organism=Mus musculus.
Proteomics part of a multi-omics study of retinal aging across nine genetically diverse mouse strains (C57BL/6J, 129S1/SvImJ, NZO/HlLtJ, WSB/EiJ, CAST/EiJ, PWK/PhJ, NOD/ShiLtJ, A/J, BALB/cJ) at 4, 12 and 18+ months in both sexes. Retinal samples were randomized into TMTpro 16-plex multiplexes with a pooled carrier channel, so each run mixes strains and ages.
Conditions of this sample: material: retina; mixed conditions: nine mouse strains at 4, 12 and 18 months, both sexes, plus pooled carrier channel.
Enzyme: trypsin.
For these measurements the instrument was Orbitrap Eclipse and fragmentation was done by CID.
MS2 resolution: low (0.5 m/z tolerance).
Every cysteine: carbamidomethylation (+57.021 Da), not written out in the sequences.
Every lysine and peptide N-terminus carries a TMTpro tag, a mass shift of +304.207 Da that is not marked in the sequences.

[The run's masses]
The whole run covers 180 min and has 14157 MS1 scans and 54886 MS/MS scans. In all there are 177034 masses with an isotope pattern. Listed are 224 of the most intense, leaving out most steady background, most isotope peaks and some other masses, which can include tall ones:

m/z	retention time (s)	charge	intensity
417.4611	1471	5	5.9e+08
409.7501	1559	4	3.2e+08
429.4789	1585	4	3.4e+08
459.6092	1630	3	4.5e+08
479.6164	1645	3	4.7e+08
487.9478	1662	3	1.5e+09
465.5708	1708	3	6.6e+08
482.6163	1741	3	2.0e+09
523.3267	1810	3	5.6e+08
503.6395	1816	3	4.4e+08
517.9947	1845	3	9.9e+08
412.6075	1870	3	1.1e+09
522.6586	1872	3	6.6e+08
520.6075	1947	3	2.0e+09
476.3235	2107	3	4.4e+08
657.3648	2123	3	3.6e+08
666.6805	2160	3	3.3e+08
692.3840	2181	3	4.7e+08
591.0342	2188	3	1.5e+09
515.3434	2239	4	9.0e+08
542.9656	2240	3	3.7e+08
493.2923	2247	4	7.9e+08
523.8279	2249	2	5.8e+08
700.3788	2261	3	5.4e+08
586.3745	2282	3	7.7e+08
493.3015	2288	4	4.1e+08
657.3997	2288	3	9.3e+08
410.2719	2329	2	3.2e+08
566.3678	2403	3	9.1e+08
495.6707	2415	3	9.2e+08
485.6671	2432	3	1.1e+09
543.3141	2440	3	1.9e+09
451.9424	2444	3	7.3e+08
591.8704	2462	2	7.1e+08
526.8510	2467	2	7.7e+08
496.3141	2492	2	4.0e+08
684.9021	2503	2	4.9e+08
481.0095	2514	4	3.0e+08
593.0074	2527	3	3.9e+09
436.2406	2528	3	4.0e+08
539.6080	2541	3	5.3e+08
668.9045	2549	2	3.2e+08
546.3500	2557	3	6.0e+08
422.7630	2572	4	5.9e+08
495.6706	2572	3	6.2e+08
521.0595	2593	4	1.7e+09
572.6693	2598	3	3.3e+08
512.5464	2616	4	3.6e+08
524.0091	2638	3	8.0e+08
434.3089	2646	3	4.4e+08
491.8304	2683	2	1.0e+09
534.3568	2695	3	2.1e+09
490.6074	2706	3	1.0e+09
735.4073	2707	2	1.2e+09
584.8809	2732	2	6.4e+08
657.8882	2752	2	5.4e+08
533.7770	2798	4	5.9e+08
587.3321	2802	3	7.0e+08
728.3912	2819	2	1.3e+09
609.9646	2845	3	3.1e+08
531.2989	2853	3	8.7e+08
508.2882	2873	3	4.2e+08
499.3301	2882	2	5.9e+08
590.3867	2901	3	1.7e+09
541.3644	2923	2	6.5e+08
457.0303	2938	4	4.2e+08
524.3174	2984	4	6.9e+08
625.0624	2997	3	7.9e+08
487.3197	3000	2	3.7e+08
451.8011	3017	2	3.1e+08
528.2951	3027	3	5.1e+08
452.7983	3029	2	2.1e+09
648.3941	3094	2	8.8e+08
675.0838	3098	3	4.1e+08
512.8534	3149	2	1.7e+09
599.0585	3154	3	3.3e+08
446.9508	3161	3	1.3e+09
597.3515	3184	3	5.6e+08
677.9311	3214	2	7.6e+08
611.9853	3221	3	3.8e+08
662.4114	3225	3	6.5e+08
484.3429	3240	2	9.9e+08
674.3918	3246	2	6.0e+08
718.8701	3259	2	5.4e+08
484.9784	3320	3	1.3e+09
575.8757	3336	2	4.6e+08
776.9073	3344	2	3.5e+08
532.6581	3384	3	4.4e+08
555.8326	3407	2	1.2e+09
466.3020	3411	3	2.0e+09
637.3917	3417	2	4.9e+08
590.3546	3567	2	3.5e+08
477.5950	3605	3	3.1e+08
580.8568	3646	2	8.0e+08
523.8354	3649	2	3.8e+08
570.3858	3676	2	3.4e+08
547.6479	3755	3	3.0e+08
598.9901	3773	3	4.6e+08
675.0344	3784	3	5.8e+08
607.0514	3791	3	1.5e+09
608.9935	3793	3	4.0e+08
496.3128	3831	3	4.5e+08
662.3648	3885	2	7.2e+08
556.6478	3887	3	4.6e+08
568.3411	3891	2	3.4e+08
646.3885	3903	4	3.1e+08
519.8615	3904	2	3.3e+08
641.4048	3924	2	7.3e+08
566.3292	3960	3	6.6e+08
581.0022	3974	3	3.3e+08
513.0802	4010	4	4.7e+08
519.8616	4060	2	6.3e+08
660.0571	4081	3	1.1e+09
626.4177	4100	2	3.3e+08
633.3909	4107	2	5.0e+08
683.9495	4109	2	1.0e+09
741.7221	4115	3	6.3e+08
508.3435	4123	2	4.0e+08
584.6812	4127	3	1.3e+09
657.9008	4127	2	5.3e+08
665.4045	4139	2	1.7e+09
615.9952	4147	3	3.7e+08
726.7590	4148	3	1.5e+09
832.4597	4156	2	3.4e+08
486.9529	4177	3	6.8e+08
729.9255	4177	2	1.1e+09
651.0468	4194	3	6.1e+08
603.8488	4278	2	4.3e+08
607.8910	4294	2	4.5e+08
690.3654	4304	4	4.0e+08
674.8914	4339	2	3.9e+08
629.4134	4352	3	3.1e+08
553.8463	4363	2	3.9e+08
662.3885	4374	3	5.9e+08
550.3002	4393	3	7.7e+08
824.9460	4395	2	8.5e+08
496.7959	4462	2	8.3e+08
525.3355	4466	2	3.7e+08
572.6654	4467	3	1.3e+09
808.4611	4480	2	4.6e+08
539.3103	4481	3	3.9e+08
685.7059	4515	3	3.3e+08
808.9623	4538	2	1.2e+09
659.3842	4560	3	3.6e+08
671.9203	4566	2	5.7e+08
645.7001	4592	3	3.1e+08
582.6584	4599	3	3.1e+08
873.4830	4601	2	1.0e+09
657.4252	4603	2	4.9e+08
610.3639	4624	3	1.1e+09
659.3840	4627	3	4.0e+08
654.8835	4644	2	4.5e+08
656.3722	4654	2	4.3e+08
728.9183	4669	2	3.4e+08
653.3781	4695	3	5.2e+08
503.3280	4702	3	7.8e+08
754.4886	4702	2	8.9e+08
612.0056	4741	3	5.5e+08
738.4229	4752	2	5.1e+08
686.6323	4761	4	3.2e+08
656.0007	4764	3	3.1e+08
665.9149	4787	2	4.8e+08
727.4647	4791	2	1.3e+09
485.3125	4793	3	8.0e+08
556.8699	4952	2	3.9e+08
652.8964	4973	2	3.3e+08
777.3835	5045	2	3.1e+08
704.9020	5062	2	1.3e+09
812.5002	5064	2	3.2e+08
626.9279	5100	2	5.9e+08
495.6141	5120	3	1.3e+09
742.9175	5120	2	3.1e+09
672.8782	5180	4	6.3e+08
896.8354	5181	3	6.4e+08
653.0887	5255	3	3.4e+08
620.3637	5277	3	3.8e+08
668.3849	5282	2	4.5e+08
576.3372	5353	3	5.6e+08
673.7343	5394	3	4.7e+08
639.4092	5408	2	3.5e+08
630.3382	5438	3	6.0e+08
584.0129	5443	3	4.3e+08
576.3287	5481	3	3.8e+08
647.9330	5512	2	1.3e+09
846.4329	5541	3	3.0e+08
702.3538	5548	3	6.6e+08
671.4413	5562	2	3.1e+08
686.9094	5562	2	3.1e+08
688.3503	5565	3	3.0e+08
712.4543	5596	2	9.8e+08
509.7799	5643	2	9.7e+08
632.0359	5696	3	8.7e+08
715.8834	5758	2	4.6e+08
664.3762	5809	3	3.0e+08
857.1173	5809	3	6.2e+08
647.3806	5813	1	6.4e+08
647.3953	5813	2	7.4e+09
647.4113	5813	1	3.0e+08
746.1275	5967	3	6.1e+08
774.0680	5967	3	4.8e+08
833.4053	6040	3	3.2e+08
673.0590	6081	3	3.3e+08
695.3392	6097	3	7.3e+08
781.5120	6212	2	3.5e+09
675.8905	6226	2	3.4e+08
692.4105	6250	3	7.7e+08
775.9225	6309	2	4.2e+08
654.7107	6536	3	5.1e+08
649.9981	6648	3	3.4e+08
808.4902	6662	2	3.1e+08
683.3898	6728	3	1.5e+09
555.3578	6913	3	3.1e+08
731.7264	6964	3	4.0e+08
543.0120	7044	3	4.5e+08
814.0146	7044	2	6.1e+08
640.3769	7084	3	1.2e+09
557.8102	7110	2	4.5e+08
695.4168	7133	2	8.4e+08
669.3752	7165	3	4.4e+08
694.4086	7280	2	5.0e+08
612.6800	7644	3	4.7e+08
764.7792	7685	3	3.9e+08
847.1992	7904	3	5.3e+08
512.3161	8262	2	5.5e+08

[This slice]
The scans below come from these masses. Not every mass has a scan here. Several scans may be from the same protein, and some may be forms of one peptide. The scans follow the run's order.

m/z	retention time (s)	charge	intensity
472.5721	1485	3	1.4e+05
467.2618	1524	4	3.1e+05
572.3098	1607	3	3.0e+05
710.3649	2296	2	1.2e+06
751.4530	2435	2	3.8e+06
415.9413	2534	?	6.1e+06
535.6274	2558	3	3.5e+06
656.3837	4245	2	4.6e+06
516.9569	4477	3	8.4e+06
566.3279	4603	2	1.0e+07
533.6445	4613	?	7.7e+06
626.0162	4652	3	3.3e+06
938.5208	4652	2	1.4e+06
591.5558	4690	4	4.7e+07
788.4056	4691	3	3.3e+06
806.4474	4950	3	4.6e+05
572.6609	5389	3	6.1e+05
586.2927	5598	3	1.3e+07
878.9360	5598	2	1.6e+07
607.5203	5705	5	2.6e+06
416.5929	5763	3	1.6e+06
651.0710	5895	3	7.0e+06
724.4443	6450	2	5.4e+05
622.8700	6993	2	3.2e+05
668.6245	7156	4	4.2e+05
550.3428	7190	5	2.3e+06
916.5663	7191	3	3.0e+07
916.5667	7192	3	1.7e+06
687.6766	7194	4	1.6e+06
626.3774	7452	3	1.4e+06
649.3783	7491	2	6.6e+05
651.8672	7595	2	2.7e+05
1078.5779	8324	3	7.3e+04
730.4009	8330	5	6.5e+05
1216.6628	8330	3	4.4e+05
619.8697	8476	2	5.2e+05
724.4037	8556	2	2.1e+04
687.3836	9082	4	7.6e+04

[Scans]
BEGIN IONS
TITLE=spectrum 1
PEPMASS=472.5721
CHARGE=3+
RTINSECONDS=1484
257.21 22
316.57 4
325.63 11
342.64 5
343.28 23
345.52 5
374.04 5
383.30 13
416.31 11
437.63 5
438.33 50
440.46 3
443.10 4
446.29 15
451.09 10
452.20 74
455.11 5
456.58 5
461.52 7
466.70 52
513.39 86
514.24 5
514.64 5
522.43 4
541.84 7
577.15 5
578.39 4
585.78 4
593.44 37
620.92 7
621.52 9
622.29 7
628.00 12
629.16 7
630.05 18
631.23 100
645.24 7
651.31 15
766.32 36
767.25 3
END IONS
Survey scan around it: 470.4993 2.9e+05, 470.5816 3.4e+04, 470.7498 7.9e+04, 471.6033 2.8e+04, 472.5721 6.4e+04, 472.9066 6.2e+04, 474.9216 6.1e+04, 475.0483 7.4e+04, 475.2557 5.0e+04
Possible peptides:
- CGEDHPAVAR, 99%
Source protein: HIRA-interacting protein 3 (Hirip3, Q8BLH7)
Peak annotations: y(5)^2 = 257.21; y(6)^2 = 325.63; y(7)^2 = 383.30; y(4) = 416.31; b(5)^2 = 452.20; precursor-H2O^3 = 466.70; y(5) = 513.39; y(5) M+1 = 514.24; b(2) = 522.43; b(8)^2 = 585.78; b(9)^2 = 621.52; b(3) = 651.31; b(4) = 766.32; b(4) M+1 = 767.25

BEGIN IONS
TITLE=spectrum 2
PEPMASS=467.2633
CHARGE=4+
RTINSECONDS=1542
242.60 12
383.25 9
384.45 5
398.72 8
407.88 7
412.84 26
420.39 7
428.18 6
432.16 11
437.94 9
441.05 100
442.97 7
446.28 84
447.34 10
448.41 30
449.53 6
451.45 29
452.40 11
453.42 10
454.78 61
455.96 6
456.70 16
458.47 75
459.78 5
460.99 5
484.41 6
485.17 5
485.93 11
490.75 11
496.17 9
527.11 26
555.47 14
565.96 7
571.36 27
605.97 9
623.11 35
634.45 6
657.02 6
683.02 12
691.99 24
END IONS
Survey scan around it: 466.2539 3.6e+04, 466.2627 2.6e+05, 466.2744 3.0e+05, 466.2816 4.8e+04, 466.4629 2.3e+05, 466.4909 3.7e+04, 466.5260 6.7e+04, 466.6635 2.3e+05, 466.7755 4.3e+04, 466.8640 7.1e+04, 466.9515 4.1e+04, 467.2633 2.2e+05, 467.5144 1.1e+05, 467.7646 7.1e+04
Possible peptides:
- SKVEGTGDTHAR, 99%
Source protein: Synemin (Synm, Q70IV5)
Peak annotations: y(4)^2 = 242.60; y(3) = 383.25; y(8)^2 = 407.88; b(2)^2 = 412.84; y(4) = 484.41; b(4)^2 = 527.11; b(5)^2 = 555.47; b(6)^2 = 605.97; b(7)^2 = 634.45; b(8)-H2O^2 = 683.02; b(8)^2 = 691.99

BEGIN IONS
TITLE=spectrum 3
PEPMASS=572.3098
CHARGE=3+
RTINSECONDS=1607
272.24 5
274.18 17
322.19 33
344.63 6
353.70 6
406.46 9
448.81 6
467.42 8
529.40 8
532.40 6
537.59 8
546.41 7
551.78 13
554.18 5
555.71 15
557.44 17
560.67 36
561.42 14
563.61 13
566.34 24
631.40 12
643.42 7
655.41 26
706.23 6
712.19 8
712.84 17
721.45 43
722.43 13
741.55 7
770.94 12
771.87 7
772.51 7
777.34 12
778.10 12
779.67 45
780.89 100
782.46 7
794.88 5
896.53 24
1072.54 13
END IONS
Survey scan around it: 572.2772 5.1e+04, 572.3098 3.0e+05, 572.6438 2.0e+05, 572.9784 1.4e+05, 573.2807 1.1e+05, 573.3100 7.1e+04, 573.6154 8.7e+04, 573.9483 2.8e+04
Possible peptides:
- TPAGPGTADSQRPR, 90%
Source protein: Protein TANC1 (Tanc1, Q0VGY8)
Peak annotations: y(2) = 272.24; y(5)^2 = 322.19; b(1) or y(7)-H2O^2 = 406.46; a(3) = 546.41; precursor-H2O^3 = 566.34; b(4) = 631.40; y(5) = 643.42; y(13)^2 = 655.41; b(13)^2 = 770.94; b(9) = 1072.54

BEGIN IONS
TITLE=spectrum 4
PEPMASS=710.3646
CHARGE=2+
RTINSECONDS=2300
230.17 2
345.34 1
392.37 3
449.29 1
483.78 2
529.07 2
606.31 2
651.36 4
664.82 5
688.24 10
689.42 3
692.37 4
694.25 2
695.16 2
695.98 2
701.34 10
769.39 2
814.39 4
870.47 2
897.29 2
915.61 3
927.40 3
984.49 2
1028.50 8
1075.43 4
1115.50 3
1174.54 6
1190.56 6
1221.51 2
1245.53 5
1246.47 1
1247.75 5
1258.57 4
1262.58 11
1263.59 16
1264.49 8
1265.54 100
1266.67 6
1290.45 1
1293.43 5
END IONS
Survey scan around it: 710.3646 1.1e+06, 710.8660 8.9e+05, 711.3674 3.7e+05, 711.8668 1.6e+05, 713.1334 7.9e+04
Possible peptides:
- STGTYTCVAR, 99%
Source protein: Neuronal cell adhesion molecule (Nrcam, Q810U4)
Peak annotations: b(1) = 392.37; y(5) = 606.31; b(4) = 651.36; precursor-H2O^2 = 701.34; y(6) = 769.39; b(5) = 814.39; b(6)-H2O = 897.29; b(6) = 915.61; y(8) = 927.40; y(9) = 1028.50; b(7) = 1075.43; b(8) = 1174.54; b(9) = 1245.53; b(9) M+1 = 1246.47

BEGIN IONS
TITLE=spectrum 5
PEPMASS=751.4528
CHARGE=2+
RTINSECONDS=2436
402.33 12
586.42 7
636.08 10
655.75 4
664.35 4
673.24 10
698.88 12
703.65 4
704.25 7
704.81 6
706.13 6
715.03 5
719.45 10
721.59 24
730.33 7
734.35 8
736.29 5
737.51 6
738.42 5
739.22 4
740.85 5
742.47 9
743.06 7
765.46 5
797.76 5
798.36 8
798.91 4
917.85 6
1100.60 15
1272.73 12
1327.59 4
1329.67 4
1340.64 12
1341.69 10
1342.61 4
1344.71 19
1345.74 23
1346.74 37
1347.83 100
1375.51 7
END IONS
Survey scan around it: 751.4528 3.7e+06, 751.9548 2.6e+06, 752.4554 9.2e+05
Possible peptides:
- KYAEAVGR, 90%
Source protein: Phosphoglycerate kinase 1 (Pgk1, P09411)
Peak annotations: y(4) = 402.33; b(6)^2 = 636.08; b(1) = 737.51; precursor-H2O^2 = 742.47; y(7) = 765.46; b(4) = 1100.60; b(7) = 1327.59

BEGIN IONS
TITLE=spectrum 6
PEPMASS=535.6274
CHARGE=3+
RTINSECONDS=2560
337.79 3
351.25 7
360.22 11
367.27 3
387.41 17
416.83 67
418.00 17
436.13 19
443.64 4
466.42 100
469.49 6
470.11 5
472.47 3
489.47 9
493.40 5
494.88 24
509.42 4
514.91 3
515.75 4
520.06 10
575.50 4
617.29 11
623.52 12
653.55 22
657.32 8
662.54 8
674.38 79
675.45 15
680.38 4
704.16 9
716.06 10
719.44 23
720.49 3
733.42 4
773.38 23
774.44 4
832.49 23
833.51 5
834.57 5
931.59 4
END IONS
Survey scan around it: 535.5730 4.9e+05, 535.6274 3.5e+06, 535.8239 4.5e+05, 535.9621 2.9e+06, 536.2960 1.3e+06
Possible peptides:
- QAASGLVGQENAR, 99%
Source protein: RuvB-like 1 (Ruvbl1, P60122)
Peak annotations: y(6)^2 = 337.79; y(3) = 360.22; y(7)^2 = 387.41; b(6)^2 = 416.83; b(7)^2 = 466.42; y(9)^2 = 472.47; b(8)^2 = 494.88; y(10)^2 = 515.75; b(3) = 575.50; y(5) = 617.29; b(10)^2 = 623.52; y(6)-NH3 = 657.32; b(4) = 662.54; y(6) = 674.38; y(6) M+1 = 675.45; b(11)^2 = 680.38; b(12)^2 = 716.06; b(5) = 719.44; b(5) M+1 = 720.49; y(7) = 773.38; y(7) M+1 = 774.44; b(6) = 832.49; b(6) M+1 = 833.51; b(7) = 931.59

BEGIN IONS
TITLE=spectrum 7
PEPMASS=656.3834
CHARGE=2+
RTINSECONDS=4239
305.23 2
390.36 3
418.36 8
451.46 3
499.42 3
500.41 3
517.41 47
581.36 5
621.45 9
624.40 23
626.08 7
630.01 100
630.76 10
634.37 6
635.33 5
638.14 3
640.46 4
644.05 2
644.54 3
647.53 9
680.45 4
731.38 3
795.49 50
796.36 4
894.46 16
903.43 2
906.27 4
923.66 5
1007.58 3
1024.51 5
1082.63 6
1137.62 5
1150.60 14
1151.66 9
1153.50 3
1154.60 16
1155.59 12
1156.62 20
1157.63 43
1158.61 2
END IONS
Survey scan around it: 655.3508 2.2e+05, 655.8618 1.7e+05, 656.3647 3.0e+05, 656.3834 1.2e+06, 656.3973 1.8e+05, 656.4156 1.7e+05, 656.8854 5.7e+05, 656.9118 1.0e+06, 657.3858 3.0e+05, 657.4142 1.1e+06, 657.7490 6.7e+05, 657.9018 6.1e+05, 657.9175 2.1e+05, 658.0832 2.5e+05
Possible peptides:
- LYVDQTLR, 99%
Source protein: BBSome complex member BBS1 (Bbs1, Q3V3N7)
Peak annotations: a(1) = 390.36; b(1) = 418.36; y(4)-H2O = 499.42; y(4) = 517.41; b(2) = 581.36; precursor-H2O^2 = 647.53; b(3) = 680.45; y(6) = 731.38; b(4) = 795.49; b(4) M+1 = 796.36; y(7) = 894.46; b(5) = 923.66; b(6)-NH3 = 1007.58; b(6) = 1024.51; b(7) = 1137.62

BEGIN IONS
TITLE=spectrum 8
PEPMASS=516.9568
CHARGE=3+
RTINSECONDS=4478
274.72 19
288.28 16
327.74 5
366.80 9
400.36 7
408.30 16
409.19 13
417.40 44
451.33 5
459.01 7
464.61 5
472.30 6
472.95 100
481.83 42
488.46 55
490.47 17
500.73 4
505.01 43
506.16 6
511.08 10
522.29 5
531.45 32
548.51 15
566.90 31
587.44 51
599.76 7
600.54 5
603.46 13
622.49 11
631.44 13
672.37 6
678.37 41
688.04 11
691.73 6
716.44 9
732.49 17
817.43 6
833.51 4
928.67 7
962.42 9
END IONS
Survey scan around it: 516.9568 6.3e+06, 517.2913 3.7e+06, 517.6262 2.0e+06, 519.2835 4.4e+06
Possible peptides:
- QGLETEVAELR, 99%
Source protein: Lamin-B2 (Lmnb2, P21619)
Peak annotations: y(2) = 288.28; b(4)^2 = 366.80; b(5)-H2O^2 = 408.30; y(3) or b(5)^2 = 417.40; b(2)-H2O = 472.30; b(6)-H2O^2 = 472.95; b(6)^2 = 481.83; y(4) = 488.46; b(2) = 490.47; precursor-H2O^3 = 511.08; b(7)^2 = 531.45; b(8)^2 = 566.90; y(5) = 587.44; b(3) = 603.46; b(9)-H2O^2 = 622.49; b(9)^2 = 631.44; b(10)^2 = 688.04; y(6) = 716.44; b(4) = 732.49; y(7) = 817.43; b(5) = 833.51

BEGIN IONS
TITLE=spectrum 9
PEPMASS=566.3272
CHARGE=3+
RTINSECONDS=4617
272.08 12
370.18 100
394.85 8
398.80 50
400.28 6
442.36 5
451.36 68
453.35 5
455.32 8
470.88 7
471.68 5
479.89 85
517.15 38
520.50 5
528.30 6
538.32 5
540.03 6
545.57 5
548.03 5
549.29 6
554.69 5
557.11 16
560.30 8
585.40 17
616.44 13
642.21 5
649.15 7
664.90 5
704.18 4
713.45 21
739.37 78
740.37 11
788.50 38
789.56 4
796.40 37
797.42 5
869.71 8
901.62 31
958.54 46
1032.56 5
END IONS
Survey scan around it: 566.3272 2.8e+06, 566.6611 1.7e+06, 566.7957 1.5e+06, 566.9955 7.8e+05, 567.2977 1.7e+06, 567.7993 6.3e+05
Possible peptides:
- LVVGDLGPGGQQPR, 99%
Source protein: BBSome complex member BBS1 (Bbs1, Q3V3N7)
Peak annotations: y(2) = 272.08; y(7)^2 = 370.18; y(8)^2 = 398.80; y(3) = 400.28; b(6)^2 = 451.36; y(9)^2 = 455.32; b(7)-H2O^2 = 470.88; b(7)^2 = 479.89; y(4) = 528.30; b(9)-H2O^2 = 548.03; b(9)^2 = 557.11; precursor-H2O^3 = 560.30; y(5) or b(10)^2 = 585.40; b(3) = 616.44; y(6) = 642.21; b(12)^2 = 713.45; y(7) = 739.37; y(7) M+1 = 740.37; b(5) = 788.50; b(5) M+1 = 789.56; y(8) = 796.40; y(8) M+1 = 797.42; b(6) = 901.62; b(7) = 958.54

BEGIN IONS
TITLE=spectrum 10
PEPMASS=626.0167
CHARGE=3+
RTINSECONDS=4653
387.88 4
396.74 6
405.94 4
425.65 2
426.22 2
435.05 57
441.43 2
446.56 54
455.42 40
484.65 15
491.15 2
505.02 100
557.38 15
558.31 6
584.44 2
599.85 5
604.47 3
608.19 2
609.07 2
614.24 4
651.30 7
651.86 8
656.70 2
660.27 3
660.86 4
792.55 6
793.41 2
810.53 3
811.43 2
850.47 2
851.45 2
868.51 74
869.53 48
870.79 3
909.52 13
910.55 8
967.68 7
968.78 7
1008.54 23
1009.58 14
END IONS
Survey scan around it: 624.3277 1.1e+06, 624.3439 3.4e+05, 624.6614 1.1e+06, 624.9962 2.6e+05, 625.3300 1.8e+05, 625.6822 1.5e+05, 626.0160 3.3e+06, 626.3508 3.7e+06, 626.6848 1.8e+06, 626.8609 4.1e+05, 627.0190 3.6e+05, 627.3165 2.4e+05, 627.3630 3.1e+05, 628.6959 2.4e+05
Possible peptides:
- TESSTVVPTLPGEVR, 90%
Source protein: Ceruloplasmin (Cp, Q61147)
Peak annotations: y(8)^2 = 435.05; b(6)^2 = 455.42; y(9)^2 = 484.65; b(7)^2 = 505.02; y(5) = 557.38; y(5) M+1 = 558.31; b(5) = 810.53; y(8)-H2O = 850.47; y(8) = 868.51; y(8) M+1 = 869.53; b(6) = 909.52; b(6) M+1 = 910.55; y(9) = 967.68; b(7) = 1008.54; b(7) M+1 = 1009.58

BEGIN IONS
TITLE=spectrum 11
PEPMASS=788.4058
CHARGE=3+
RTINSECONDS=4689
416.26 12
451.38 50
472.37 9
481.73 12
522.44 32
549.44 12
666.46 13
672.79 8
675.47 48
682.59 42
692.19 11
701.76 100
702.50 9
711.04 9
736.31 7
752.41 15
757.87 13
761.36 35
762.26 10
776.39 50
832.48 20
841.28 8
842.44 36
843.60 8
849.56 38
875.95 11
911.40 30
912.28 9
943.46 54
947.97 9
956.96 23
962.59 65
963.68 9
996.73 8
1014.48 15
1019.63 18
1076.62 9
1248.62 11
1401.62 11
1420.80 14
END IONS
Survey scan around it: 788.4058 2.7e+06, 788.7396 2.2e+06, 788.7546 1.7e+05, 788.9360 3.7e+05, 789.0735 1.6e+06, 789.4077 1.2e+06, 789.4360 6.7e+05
Possible peptides:
- GCITIIGGGDTATCCAK, 99%
Source protein: Phosphoglycerate kinase 1 (Pgk1, P09411)
Peak annotations: y(1) = 451.38; y(5)^2 = 472.37; y(2) = 522.44; b(11)-H2O^2 = 666.46; y(10)^2 = 672.79; b(11)^2 = 675.47; y(3) = 682.59; y(11)^2 = 701.76; b(12)^2 = 711.04; b(4) = 736.31; b(13)-H2O^2 = 752.41; y(12)^2 = 757.87; b(13)^2 = 761.36; b(14)-H2O^2 or b(5)-NH3 = 832.48; b(14)^2 = 841.28; y(4) = 842.44; y(4) M+1 = 843.60; b(5) = 849.56; y(5) = 943.46; b(16)-H2O^2 = 947.97; b(16)^2 = 956.96; b(6) = 962.59; b(6) M+1 = 963.68; y(6) = 1014.48; b(7) = 1019.63; b(8) = 1076.62; b(10) = 1248.62; y(11) = 1401.62; b(12) = 1420.80

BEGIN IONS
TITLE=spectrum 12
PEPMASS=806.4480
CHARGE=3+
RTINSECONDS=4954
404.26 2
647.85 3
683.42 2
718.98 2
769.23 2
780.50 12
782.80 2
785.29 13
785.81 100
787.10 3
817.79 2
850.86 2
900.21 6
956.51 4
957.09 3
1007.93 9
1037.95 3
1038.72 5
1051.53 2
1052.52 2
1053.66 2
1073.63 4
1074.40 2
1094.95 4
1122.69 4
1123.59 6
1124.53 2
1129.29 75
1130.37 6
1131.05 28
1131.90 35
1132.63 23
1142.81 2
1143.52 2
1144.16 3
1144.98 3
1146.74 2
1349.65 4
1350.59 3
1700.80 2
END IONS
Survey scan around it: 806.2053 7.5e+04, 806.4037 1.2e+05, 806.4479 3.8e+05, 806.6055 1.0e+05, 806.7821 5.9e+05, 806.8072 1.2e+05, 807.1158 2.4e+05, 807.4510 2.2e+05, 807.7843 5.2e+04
Possible peptides:
- VASRPGPVPEAAQSFLYAPR, 90%
Source protein: Myosin-14 (Myh14, Q6URW6)
Peak annotations: b(1) = 404.26; b(10)^2 = 647.85; b(11)^2 = 683.42; b(12)^2 = 718.98; b(13)^2 = 782.80; b(15)^2 = 900.21; b(16)^2 = 956.51; y(19)^2 = 1007.93; b(17)^2 = 1037.95; b(8)-NH3 = 1051.53; y(9) = 1052.52; b(18)^2 = 1073.63; y(10) = 1123.59; y(10) M+1 = 1124.53; y(12) = 1349.65; y(12) M+1 = 1350.59

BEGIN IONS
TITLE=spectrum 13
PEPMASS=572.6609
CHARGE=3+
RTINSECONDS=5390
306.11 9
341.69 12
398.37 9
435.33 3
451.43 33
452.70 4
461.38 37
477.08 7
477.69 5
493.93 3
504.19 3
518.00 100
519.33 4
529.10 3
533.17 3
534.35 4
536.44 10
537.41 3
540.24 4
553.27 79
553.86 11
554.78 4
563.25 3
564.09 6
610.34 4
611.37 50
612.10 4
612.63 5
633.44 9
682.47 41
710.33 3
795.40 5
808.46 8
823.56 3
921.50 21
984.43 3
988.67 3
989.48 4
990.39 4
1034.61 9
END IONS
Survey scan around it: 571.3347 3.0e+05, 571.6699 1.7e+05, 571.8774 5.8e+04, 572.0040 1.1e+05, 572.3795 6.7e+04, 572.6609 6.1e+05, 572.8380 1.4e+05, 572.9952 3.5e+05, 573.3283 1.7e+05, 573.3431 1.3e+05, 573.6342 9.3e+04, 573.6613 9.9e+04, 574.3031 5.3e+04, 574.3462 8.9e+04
Possible peptides:
- AVSDMLIACK, 99%
Source protein: Talin-2 (Tln2, Q71LX4)
Peak annotations: y(2)^2 = 306.11; y(3)^2 = 341.69; y(4)^2 = 398.37; y(1) = 451.43; b(6)^2 = 461.38; b(7)^2 = 518.00; a(3) = 534.35; b(8)^2 = 553.27; y(2) = 611.37; b(9)^2 = 633.44; y(3) = 682.47; y(4) = 795.40; b(5) = 808.46; b(6) = 921.50; b(7) = 1034.61

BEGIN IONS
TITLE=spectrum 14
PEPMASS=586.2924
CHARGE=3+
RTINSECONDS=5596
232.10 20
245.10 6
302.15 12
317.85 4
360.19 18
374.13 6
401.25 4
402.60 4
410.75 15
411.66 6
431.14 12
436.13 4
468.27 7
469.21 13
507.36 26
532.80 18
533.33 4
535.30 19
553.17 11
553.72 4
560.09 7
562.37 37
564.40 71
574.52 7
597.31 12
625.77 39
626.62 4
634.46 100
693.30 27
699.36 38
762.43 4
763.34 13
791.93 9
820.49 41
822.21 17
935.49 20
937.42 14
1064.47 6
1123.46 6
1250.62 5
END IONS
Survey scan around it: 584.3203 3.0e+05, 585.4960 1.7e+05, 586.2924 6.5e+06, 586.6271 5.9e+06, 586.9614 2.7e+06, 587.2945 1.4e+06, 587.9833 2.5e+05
Possible peptides:
- MVVWDEEGFQGR, 99%
Source protein: Beta-crystallin A4 (Cryba4, Q9JJV0)
Peak annotations: y(2) = 232.10; b(3)^2 = 317.85; y(3) = 360.19; y(7)-H2O^2 = 402.60; b(4)^2 = 410.75; b(1) = 436.13; b(5)^2 = 468.27; y(8)^2 = 469.21; a(2) or y(4) = 507.36; b(6)^2 = 532.80; b(2) = 535.30; y(9)-H2O^2 = 553.17; y(9)^2 = 562.37; y(5) = 564.40; b(7)^2 = 597.31; b(8)^2 = 625.77; b(3) = 634.46; y(6) = 693.30; b(9)^2 = 699.36; b(10)^2 = 763.34; b(11)^2 = 791.93; b(4) = 820.49; b(5) = 935.49; y(8) = 937.42; b(6) = 1064.47; y(9) = 1123.46; b(8) = 1250.62

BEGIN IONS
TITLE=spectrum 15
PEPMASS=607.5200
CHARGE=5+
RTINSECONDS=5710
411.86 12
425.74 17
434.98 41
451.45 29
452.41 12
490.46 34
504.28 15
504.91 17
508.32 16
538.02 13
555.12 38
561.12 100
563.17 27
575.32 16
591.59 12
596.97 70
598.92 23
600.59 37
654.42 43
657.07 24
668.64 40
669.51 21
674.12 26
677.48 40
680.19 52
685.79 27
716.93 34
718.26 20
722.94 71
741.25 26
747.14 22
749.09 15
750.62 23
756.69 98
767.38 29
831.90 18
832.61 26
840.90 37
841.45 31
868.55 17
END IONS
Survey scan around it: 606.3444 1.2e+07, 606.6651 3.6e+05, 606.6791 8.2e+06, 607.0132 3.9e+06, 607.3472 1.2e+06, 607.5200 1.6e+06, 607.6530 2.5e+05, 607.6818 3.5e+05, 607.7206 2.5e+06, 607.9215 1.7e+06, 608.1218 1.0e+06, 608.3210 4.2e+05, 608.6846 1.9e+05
Possible peptides:
- YADLTEDQLPSCESLKDTIAR, 99%
Source protein: Phosphoglycerate mutase 1 (Pgam1, Q9DBJ1)
Peak annotations: y(6)^2 = 504.28; y(12)^3 or y(7)^2 = 561.12; y(5) = 575.32; y(13)^3 = 598.92; b(3) = 654.42; y(16)^3 = 722.94; y(10)^2 = 749.09; y(17)^3 = 756.69; b(4) = 767.38; y(12)^2 = 840.90; b(5) = 868.55

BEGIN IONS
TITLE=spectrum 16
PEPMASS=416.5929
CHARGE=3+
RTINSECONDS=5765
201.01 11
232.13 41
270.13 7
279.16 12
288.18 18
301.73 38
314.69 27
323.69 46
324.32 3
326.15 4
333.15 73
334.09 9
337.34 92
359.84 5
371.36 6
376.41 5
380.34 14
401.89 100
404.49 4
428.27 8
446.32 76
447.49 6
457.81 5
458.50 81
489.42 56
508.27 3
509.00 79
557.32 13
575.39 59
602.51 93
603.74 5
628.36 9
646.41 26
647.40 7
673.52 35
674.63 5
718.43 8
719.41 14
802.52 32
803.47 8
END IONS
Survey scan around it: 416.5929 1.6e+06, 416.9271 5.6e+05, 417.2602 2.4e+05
Possible peptides:
- AILAELTGR, 99%
Source protein: Pyruvate dehydrogenase E1 component subunit alpha, somatic form, mitochondrial (Pdha1, P35486)
Peak annotations: y(2) = 232.13; y(5)-H2O^2 = 279.16; y(5)^2 = 288.18; y(6)-H2O^2 = 314.69; y(6)^2 = 323.69; y(3) = 333.15; b(4)^2 = 337.34; y(7)-H2O^2 = 371.36; b(1) = 376.41; y(7)^2 = 380.34; b(5)^2 = 401.89; y(4) = 446.32; y(4) M+1 = 447.49; b(6)^2 = 458.50; b(2) = 489.42; b(7)^2 = 509.00; y(5)-H2O = 557.32; y(5) = 575.39; b(3) = 602.51; y(6)-H2O = 628.36; y(6) = 646.41; y(6) M+1 = 647.40; b(4) = 673.52; b(4) M+1 = 674.63; b(5) = 802.52; b(5) M+1 = 803.47

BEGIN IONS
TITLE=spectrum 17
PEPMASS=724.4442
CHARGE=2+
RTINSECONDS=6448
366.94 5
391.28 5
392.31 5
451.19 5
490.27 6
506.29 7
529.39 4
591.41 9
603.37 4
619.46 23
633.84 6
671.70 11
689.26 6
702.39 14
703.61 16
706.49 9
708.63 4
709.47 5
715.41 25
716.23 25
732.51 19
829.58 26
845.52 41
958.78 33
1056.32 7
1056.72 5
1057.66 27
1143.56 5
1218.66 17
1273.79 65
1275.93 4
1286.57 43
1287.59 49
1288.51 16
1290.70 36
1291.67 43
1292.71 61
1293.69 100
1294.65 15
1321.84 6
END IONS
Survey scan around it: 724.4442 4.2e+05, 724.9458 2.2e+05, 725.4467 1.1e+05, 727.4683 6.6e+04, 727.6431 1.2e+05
Possible peptides:
- SNLLLLVTDR, 99%
Source protein: Voltage-dependent calcium channel subunit alpha-2/delta-4 (Cacna2d4, Q5RJF7)
Peak annotations: y(3) = 391.28; b(1) = 392.31; y(4) = 490.27; b(2) = 506.29; a(3) = 591.41; y(5) = 603.37; b(3) = 619.46; b(4) = 732.51; y(7) = 829.58; b(5) = 845.52; b(6) = 958.78; y(9) = 1056.72; b(7) = 1057.66; b(9) = 1273.79

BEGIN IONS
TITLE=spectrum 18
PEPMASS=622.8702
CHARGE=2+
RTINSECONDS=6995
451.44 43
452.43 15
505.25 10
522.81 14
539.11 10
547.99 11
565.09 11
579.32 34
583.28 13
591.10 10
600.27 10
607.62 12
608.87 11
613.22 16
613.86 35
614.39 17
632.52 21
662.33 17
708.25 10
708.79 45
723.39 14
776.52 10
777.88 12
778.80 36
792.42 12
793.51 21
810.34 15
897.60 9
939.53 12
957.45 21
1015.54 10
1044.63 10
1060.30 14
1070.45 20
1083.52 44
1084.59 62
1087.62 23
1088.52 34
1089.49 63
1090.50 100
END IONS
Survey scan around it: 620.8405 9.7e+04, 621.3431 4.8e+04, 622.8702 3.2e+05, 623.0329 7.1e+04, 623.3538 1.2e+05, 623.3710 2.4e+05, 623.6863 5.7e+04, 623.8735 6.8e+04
Possible peptides:
- FSLASFLR, 99%
Source protein: Cytoplasmic dynein 2 heavy chain 1 (Dync2h1, Q45VK7)
Peak annotations: y(4)-NH3 = 505.25; b(2) = 539.11; precursor-H2O^2 = 613.86; b(4) = 723.39; b(5)-H2O = 792.42; y(7) = 793.51; b(5) = 810.34; b(6)-H2O = 939.53; b(6) = 957.45; b(7) = 1070.45

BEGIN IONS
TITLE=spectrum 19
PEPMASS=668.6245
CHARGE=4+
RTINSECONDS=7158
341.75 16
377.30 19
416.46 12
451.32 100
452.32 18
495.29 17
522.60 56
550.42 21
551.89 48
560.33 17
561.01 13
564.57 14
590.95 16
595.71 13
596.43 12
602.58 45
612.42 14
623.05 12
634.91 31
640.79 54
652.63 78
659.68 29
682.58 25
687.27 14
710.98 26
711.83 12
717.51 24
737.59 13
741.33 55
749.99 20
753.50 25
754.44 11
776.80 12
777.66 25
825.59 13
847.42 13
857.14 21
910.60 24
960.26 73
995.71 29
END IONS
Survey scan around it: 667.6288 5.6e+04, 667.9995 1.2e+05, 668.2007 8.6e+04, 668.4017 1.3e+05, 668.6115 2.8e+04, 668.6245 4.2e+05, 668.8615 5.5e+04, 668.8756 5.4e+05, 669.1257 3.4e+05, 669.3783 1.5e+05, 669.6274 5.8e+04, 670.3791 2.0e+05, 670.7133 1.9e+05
Possible peptides:
- VIAAATQCALSTSQLVACAK, 90%
Source protein: Talin-2 (Tln2, Q71LX4)
Peak annotations: y(1) = 451.32; y(1) M+1 = 452.32; y(2) = 522.60; y(8)^2 = 590.95; b(10)^2 = 652.63; b(4) = 659.68; y(3) = 682.58; b(11)-H2O^2 = 687.27; b(12)-H2O^2 = 737.59; y(11)^2 = 741.33; y(4) = 753.50; y(4) M+1 = 754.44; y(13)^2 = 857.14; b(15)^2 = 910.60; b(16)^2 = 960.26; b(17)^2 = 995.71

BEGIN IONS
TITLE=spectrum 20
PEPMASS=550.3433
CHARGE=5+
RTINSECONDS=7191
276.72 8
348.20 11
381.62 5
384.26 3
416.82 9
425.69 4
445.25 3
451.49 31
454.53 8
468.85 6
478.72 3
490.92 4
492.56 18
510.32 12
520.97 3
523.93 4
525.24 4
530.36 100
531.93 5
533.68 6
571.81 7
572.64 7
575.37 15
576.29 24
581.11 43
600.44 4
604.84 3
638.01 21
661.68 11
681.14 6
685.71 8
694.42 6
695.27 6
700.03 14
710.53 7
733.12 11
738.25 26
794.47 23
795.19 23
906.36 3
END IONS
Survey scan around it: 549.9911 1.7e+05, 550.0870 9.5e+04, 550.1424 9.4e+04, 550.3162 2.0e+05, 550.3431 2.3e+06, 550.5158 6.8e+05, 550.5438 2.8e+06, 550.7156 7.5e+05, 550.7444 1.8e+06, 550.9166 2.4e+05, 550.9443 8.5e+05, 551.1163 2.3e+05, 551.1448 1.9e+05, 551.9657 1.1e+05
Possible peptides:
- KEGGLGPLNIPLLADVTK, 90%
Source protein: Peroxiredoxin-2 (Prdx2, Q61171)
Peak annotations: y(2)^2 = 276.72; y(1) = 451.49; b(4)^2 = 490.92; b(6)^2 = 576.29; y(8)^2 = 581.11; b(8)^2 = 681.14; y(10)^2 = 694.42; b(9)^2 = 738.25; b(10)^2 = 794.47

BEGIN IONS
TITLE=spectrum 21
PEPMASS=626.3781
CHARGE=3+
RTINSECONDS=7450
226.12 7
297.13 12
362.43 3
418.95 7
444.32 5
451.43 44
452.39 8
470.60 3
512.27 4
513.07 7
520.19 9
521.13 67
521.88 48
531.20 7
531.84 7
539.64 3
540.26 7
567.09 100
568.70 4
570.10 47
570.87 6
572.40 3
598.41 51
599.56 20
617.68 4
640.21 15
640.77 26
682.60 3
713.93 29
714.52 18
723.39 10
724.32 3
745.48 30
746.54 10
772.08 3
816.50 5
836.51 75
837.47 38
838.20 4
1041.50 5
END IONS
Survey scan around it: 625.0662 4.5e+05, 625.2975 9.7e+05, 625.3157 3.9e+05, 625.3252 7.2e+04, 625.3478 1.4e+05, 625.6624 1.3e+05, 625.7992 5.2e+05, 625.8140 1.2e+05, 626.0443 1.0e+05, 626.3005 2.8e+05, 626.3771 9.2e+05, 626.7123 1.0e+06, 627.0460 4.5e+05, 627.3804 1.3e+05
Possible peptides:
- ALYALPQAFFK, 99%
Source protein: BBSome complex member BBS1 (Bbs1, Q3V3N7)
Peak annotations: y(1)^2 = 226.12; b(5)^2 = 418.95; y(1) = 451.43; y(1) M+1 = 452.39; y(6)^2 = 521.13; b(8)^2 = 567.09; y(2) = 598.41; y(2) M+1 = 599.56; b(9)^2 = 640.77; b(10)^2 = 713.93; b(4) = 723.39; b(4) M+1 = 724.32; y(3) = 745.48; y(3) M+1 = 746.54; y(4) = 816.50; b(5) = 836.51; b(5) M+1 = 837.47; y(6) = 1041.50

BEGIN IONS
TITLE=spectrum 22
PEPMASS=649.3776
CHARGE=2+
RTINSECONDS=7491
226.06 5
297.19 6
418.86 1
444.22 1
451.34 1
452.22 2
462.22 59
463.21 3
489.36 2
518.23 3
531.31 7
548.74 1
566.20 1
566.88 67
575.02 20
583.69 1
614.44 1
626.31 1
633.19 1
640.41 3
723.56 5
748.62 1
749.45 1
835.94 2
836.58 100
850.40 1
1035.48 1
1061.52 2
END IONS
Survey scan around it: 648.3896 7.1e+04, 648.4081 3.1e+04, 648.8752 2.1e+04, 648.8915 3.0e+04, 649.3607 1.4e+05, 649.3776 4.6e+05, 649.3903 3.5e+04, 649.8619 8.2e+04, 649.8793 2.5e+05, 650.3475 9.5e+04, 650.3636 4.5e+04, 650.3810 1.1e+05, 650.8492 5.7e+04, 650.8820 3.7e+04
Compared with scan 21, this peptide measures about 579.37 Da lighter. Recurring here: scan 21's b(4) and b(5). Moved by the same mass: scan 21's y(6) to 462.22 (y(4) here).
Possible peptides:
- ALYALPQAF, 99%
Source protein: BBSome complex member BBS1 (Bbs1, Q3V3N7)
Peak annotations: y(4) = 462.22; y(4) M+1 = 463.21; y(5) = 575.02; precursor-H2O^2 = 640.41; b(4) = 723.56; b(5) = 836.58; b(7) = 1061.52

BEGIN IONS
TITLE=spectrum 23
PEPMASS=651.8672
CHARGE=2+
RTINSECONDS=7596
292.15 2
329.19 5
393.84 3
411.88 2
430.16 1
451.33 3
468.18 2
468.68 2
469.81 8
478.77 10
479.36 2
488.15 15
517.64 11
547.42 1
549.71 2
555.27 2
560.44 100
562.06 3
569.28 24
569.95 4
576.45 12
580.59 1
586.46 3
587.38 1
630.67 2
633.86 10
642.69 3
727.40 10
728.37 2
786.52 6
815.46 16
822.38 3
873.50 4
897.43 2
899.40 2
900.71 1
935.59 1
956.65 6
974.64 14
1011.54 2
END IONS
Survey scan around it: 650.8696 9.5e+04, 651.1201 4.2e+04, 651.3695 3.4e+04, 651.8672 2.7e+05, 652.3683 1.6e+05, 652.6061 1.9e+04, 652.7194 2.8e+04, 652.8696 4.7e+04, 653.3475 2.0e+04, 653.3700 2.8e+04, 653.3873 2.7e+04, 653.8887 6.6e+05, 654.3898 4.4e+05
Possible peptides:
- TGLPLSTYF, 70%
- TGLPISTYF, 30%
Source protein: Glycerol kinase (Gk, Q64516) (or a close relative)
Peak annotations for the leading candidate: y(2) = 329.19; b(3) = 576.45; y(6) = 727.40; y(6) M+1 = 728.37; b(5) = 786.52; y(7)-H2O = 822.38; b(6) = 873.50; b(7)-H2O = 956.65; b(7) = 974.64

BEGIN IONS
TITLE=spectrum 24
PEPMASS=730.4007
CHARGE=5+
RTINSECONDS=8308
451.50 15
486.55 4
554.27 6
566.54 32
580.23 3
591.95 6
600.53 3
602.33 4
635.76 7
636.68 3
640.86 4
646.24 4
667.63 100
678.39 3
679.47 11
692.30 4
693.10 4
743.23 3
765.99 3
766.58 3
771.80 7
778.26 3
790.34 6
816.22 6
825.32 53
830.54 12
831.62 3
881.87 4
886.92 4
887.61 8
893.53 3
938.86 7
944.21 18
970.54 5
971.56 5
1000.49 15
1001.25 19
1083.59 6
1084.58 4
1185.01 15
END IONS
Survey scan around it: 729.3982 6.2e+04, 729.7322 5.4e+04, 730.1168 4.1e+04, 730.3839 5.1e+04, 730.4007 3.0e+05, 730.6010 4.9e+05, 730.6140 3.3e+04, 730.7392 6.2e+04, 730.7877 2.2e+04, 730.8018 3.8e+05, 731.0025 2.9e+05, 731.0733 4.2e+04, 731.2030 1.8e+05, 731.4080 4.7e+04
Possible peptides:
- HLEGLSEEAIM[Oxidation]ELNLPTGIPIVYELDK, 99%
Source protein: Phosphoglycerate mutase 1 (Pgam1, Q9DBJ1)
Peak annotations: y(1) = 451.50; y(5)^2 = 486.55; y(2) = 566.54; b(8)^2 = 600.53; y(3) = 679.47; b(11)^2 = 765.99; y(12)^2 = 825.32; b(12)^2 = 830.54; y(13)^2 = 881.87; y(14)^2 = 938.86; b(14)^2 = 944.21; b(15)^2 = 1000.49; b(19)^2 = 1185.01

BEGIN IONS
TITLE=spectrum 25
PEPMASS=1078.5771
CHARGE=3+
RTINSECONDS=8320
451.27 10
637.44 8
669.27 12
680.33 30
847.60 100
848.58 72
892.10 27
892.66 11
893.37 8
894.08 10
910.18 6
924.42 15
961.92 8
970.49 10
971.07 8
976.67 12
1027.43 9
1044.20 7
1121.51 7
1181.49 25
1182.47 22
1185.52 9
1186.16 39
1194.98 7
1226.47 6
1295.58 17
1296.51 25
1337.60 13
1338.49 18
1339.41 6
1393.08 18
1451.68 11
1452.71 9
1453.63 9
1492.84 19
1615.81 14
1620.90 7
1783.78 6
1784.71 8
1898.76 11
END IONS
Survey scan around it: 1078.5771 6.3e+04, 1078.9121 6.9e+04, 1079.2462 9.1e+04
Possible peptides:
- VFEPFTGVNPVQYNPYTEPLWK, 99%
Source protein: Cytoplasmic dynein 2 heavy chain 1 (Dync2h1, Q45VK7)
Peak annotations: y(1) = 451.27; y(2) = 637.44; y(8)^2 = 669.27; b(3) = 680.33; y(4) = 847.60; b(13)^2 = 892.10; b(5) = 924.42; y(13)^2 = 970.49; y(5) = 976.67; y(14)^2 = 1027.43; b(8) = 1181.49; b(8) M+1 = 1182.47; b(18)-H2O^2 or b(18)-NH3^2 = 1185.52; b(9) = 1295.58; y(8) = 1337.60; y(9) = 1451.68; y(9) M+1 = 1452.71

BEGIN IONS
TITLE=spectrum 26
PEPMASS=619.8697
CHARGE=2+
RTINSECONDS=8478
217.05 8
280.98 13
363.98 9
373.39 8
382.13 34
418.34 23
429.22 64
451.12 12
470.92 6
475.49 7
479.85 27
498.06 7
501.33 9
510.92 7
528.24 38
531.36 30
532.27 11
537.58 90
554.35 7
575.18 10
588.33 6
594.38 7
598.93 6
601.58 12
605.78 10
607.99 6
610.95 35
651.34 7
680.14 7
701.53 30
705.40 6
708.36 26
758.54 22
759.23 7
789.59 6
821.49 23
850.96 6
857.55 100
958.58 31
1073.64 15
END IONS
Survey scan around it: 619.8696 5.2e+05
Possible peptides:
- LLGLGVTDF, 99%
Source protein: Myosin-14 (Myh14, Q6URW6)
Peak annotations: y(2) = 280.98; y(3) = 382.13; b(1) = 418.34; b(2) = 531.36; b(2) M+1 = 532.27; b(3) = 588.33; precursor-H2O^2 = 610.95; y(6) = 651.34; b(4) = 701.53; y(7) = 708.36; b(5) = 758.54; y(8) = 821.49; b(6) = 857.55; b(7) = 958.58; b(8) = 1073.64

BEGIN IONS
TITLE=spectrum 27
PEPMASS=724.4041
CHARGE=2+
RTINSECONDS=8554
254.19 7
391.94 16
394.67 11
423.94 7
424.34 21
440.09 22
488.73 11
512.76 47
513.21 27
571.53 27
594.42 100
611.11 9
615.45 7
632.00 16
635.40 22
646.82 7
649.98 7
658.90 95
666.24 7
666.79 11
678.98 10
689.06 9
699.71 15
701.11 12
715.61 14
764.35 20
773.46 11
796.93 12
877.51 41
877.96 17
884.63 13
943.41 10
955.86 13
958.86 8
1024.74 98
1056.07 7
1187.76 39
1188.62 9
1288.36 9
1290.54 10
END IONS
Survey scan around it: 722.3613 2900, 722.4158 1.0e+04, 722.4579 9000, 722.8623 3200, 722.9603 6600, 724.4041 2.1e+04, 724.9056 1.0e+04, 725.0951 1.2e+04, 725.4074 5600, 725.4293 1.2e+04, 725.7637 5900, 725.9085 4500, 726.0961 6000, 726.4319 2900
Possible peptides:
- STAISLFYEL, 99%
Source protein: Elongation factor 2 (Eef2, P58252)
Peak annotations: y(3) = 424.34; y(4) = 571.53; y(5)-H2O = 666.24; precursor-H2O^2 = 715.61; b(5) = 764.35; b(6) = 877.51; y(7) = 884.63; y(8) = 955.86; b(7) = 1024.74; b(8) = 1187.76; b(8) M+1 = 1188.62

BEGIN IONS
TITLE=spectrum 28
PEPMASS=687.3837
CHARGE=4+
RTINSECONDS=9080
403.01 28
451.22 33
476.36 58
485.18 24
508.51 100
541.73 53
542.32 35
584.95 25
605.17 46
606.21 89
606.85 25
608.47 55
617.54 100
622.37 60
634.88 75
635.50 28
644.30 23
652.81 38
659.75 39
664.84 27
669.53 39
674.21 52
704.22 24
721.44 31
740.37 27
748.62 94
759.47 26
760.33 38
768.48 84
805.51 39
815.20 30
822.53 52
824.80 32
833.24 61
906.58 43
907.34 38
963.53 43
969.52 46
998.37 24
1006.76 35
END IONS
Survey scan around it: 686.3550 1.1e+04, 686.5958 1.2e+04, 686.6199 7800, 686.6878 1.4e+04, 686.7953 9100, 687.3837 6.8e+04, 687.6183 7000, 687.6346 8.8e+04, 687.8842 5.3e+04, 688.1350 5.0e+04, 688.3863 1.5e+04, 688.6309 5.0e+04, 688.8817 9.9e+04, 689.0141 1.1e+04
Possible peptides:
- MWVTFLEGSSALNALSLNGK, 99%
Source protein: Synaptojanin-1 (Synj1, Q8CHC4)
Peak annotations: y(1) = 451.22; y(2) = 508.51; y(3) or b(2) = 622.37; y(10)^2 = 652.81; b(3) = 721.44; y(12)^2 = 740.37; y(13)-H2O^2 = 759.47; y(13)^2 = 768.48; y(5) = 822.53; y(14)^2 = 833.24; b(14)^2 = 906.58; b(5) = 969.52; b(16)^2 or y(7) = 1006.76

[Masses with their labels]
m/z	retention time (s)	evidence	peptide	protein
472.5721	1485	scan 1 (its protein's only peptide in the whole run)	CGEDHPAVAR	Hirip3 (rests on one peptide)
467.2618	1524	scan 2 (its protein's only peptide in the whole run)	SKVEGTGDTHAR	Synm (rests on one peptide)
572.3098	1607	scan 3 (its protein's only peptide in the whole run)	TPAGPGTADSQRPR	Tanc1 (rests on one peptide)
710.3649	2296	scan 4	STGTYTCVAR	Nrcam
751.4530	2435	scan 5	KYAEAVGR	Pgk1
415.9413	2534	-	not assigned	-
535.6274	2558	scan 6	QAASGLVGQENAR	Ruvbl1
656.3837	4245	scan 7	LYVDQTLR	Bbs1
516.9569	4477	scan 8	QGLETEVAELR	Lmnb2
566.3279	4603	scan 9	LVVGDLGPGGQQPR	Bbs1
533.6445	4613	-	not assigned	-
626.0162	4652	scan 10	TESSTVVPTLPGEVR	Cp
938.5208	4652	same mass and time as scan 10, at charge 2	TESSTVVPTLPGEVR	Cp
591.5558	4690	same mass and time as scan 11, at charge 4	GCITIIGGGDTATCCAK	Pgk1
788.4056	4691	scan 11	GCITIIGGGDTATCCAK	Pgk1
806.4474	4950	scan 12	VASRPGPVPEAAQSFLYAPR	Myh14
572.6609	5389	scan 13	AVSDMLIACK	Tln2
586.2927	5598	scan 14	MVVWDEEGFQGR	Cryba4
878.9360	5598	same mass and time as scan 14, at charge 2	MVVWDEEGFQGR	Cryba4
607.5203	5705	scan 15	YADLTEDQLPSCESLKDTIAR	Pgam1
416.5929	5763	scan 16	AILAELTGR	Pdha1
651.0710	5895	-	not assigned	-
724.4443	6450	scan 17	SNLLLLVTDR	Cacna2d4
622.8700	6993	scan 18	FSLASFLR	Dync2h1
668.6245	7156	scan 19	VIAAATQCALSTSQLVACAK	Tln2
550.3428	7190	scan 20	KEGGLGPLNIPLLADVTK	Prdx2
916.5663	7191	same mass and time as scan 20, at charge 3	KEGGLGPLNIPLLADVTK	Prdx2
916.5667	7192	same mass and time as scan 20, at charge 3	KEGGLGPLNIPLLADVTK	Prdx2
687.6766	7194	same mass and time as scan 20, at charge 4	KEGGLGPLNIPLLADVTK	Prdx2
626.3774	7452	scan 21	ALYALPQAFFK	Bbs1
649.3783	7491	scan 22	ALYALPQAF	Bbs1
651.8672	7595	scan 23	TGLPLSTYF (I or L uncertain)	Gk (or a close relative)
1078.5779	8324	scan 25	VFEPFTGVNPVQYNPYTEPLWK	Dync2h1
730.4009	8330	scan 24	HLEGLSEEAIM[Oxidation]ELNLPTGIPIVYELDK	Pgam1
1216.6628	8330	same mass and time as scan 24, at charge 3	HLEGLSEEAIM[Oxidation]ELNLPTGIPIVYELDK	Pgam1
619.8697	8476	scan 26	LLGLGVTDF	Myh14
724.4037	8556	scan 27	STAISLFYEL	Eef2
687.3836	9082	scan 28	MWVTFLEGSSALNALSLNGK	Synj1

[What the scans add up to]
- Scans 5 and 11: 2 peptides of Phosphoglycerate kinase 1 (Pgk1, P09411). These scans cover residues 323-330 and 366-382 of its 417 residues.
- Scans 7, 9, 21 and 22: 4 peptides of BBSome complex member BBS1 (Bbs1, Q3V3N7). These scans cover residues 54-67, 433-440 and 526-536 of its 593 residues.
- Scans 12 and 26: 2 peptides of Myosin-14 (Myh14, Q6URW6). These scans cover residues 13-32 and 407-415 of its 2000 residues.
- Scans 13 and 19: 2 peptides of Talin-2 (Tln2, Q71LX4). These scans cover residues 706-725 and 2123-2132 of its 2375 residues.
- Scans 15 and 24: 2 peptides of Phosphoglycerate mutase 1 (Pgam1, Q9DBJ1). These scans cover residues 142-162 and 196-222 of its 254 residues.
- Scans 18 and 25: 2 peptides of Cytoplasmic dynein 2 heavy chain 1 (Dync2h1, Q45VK7). These scans cover residues 361-382 and 3517-3524 of its 4306 residues.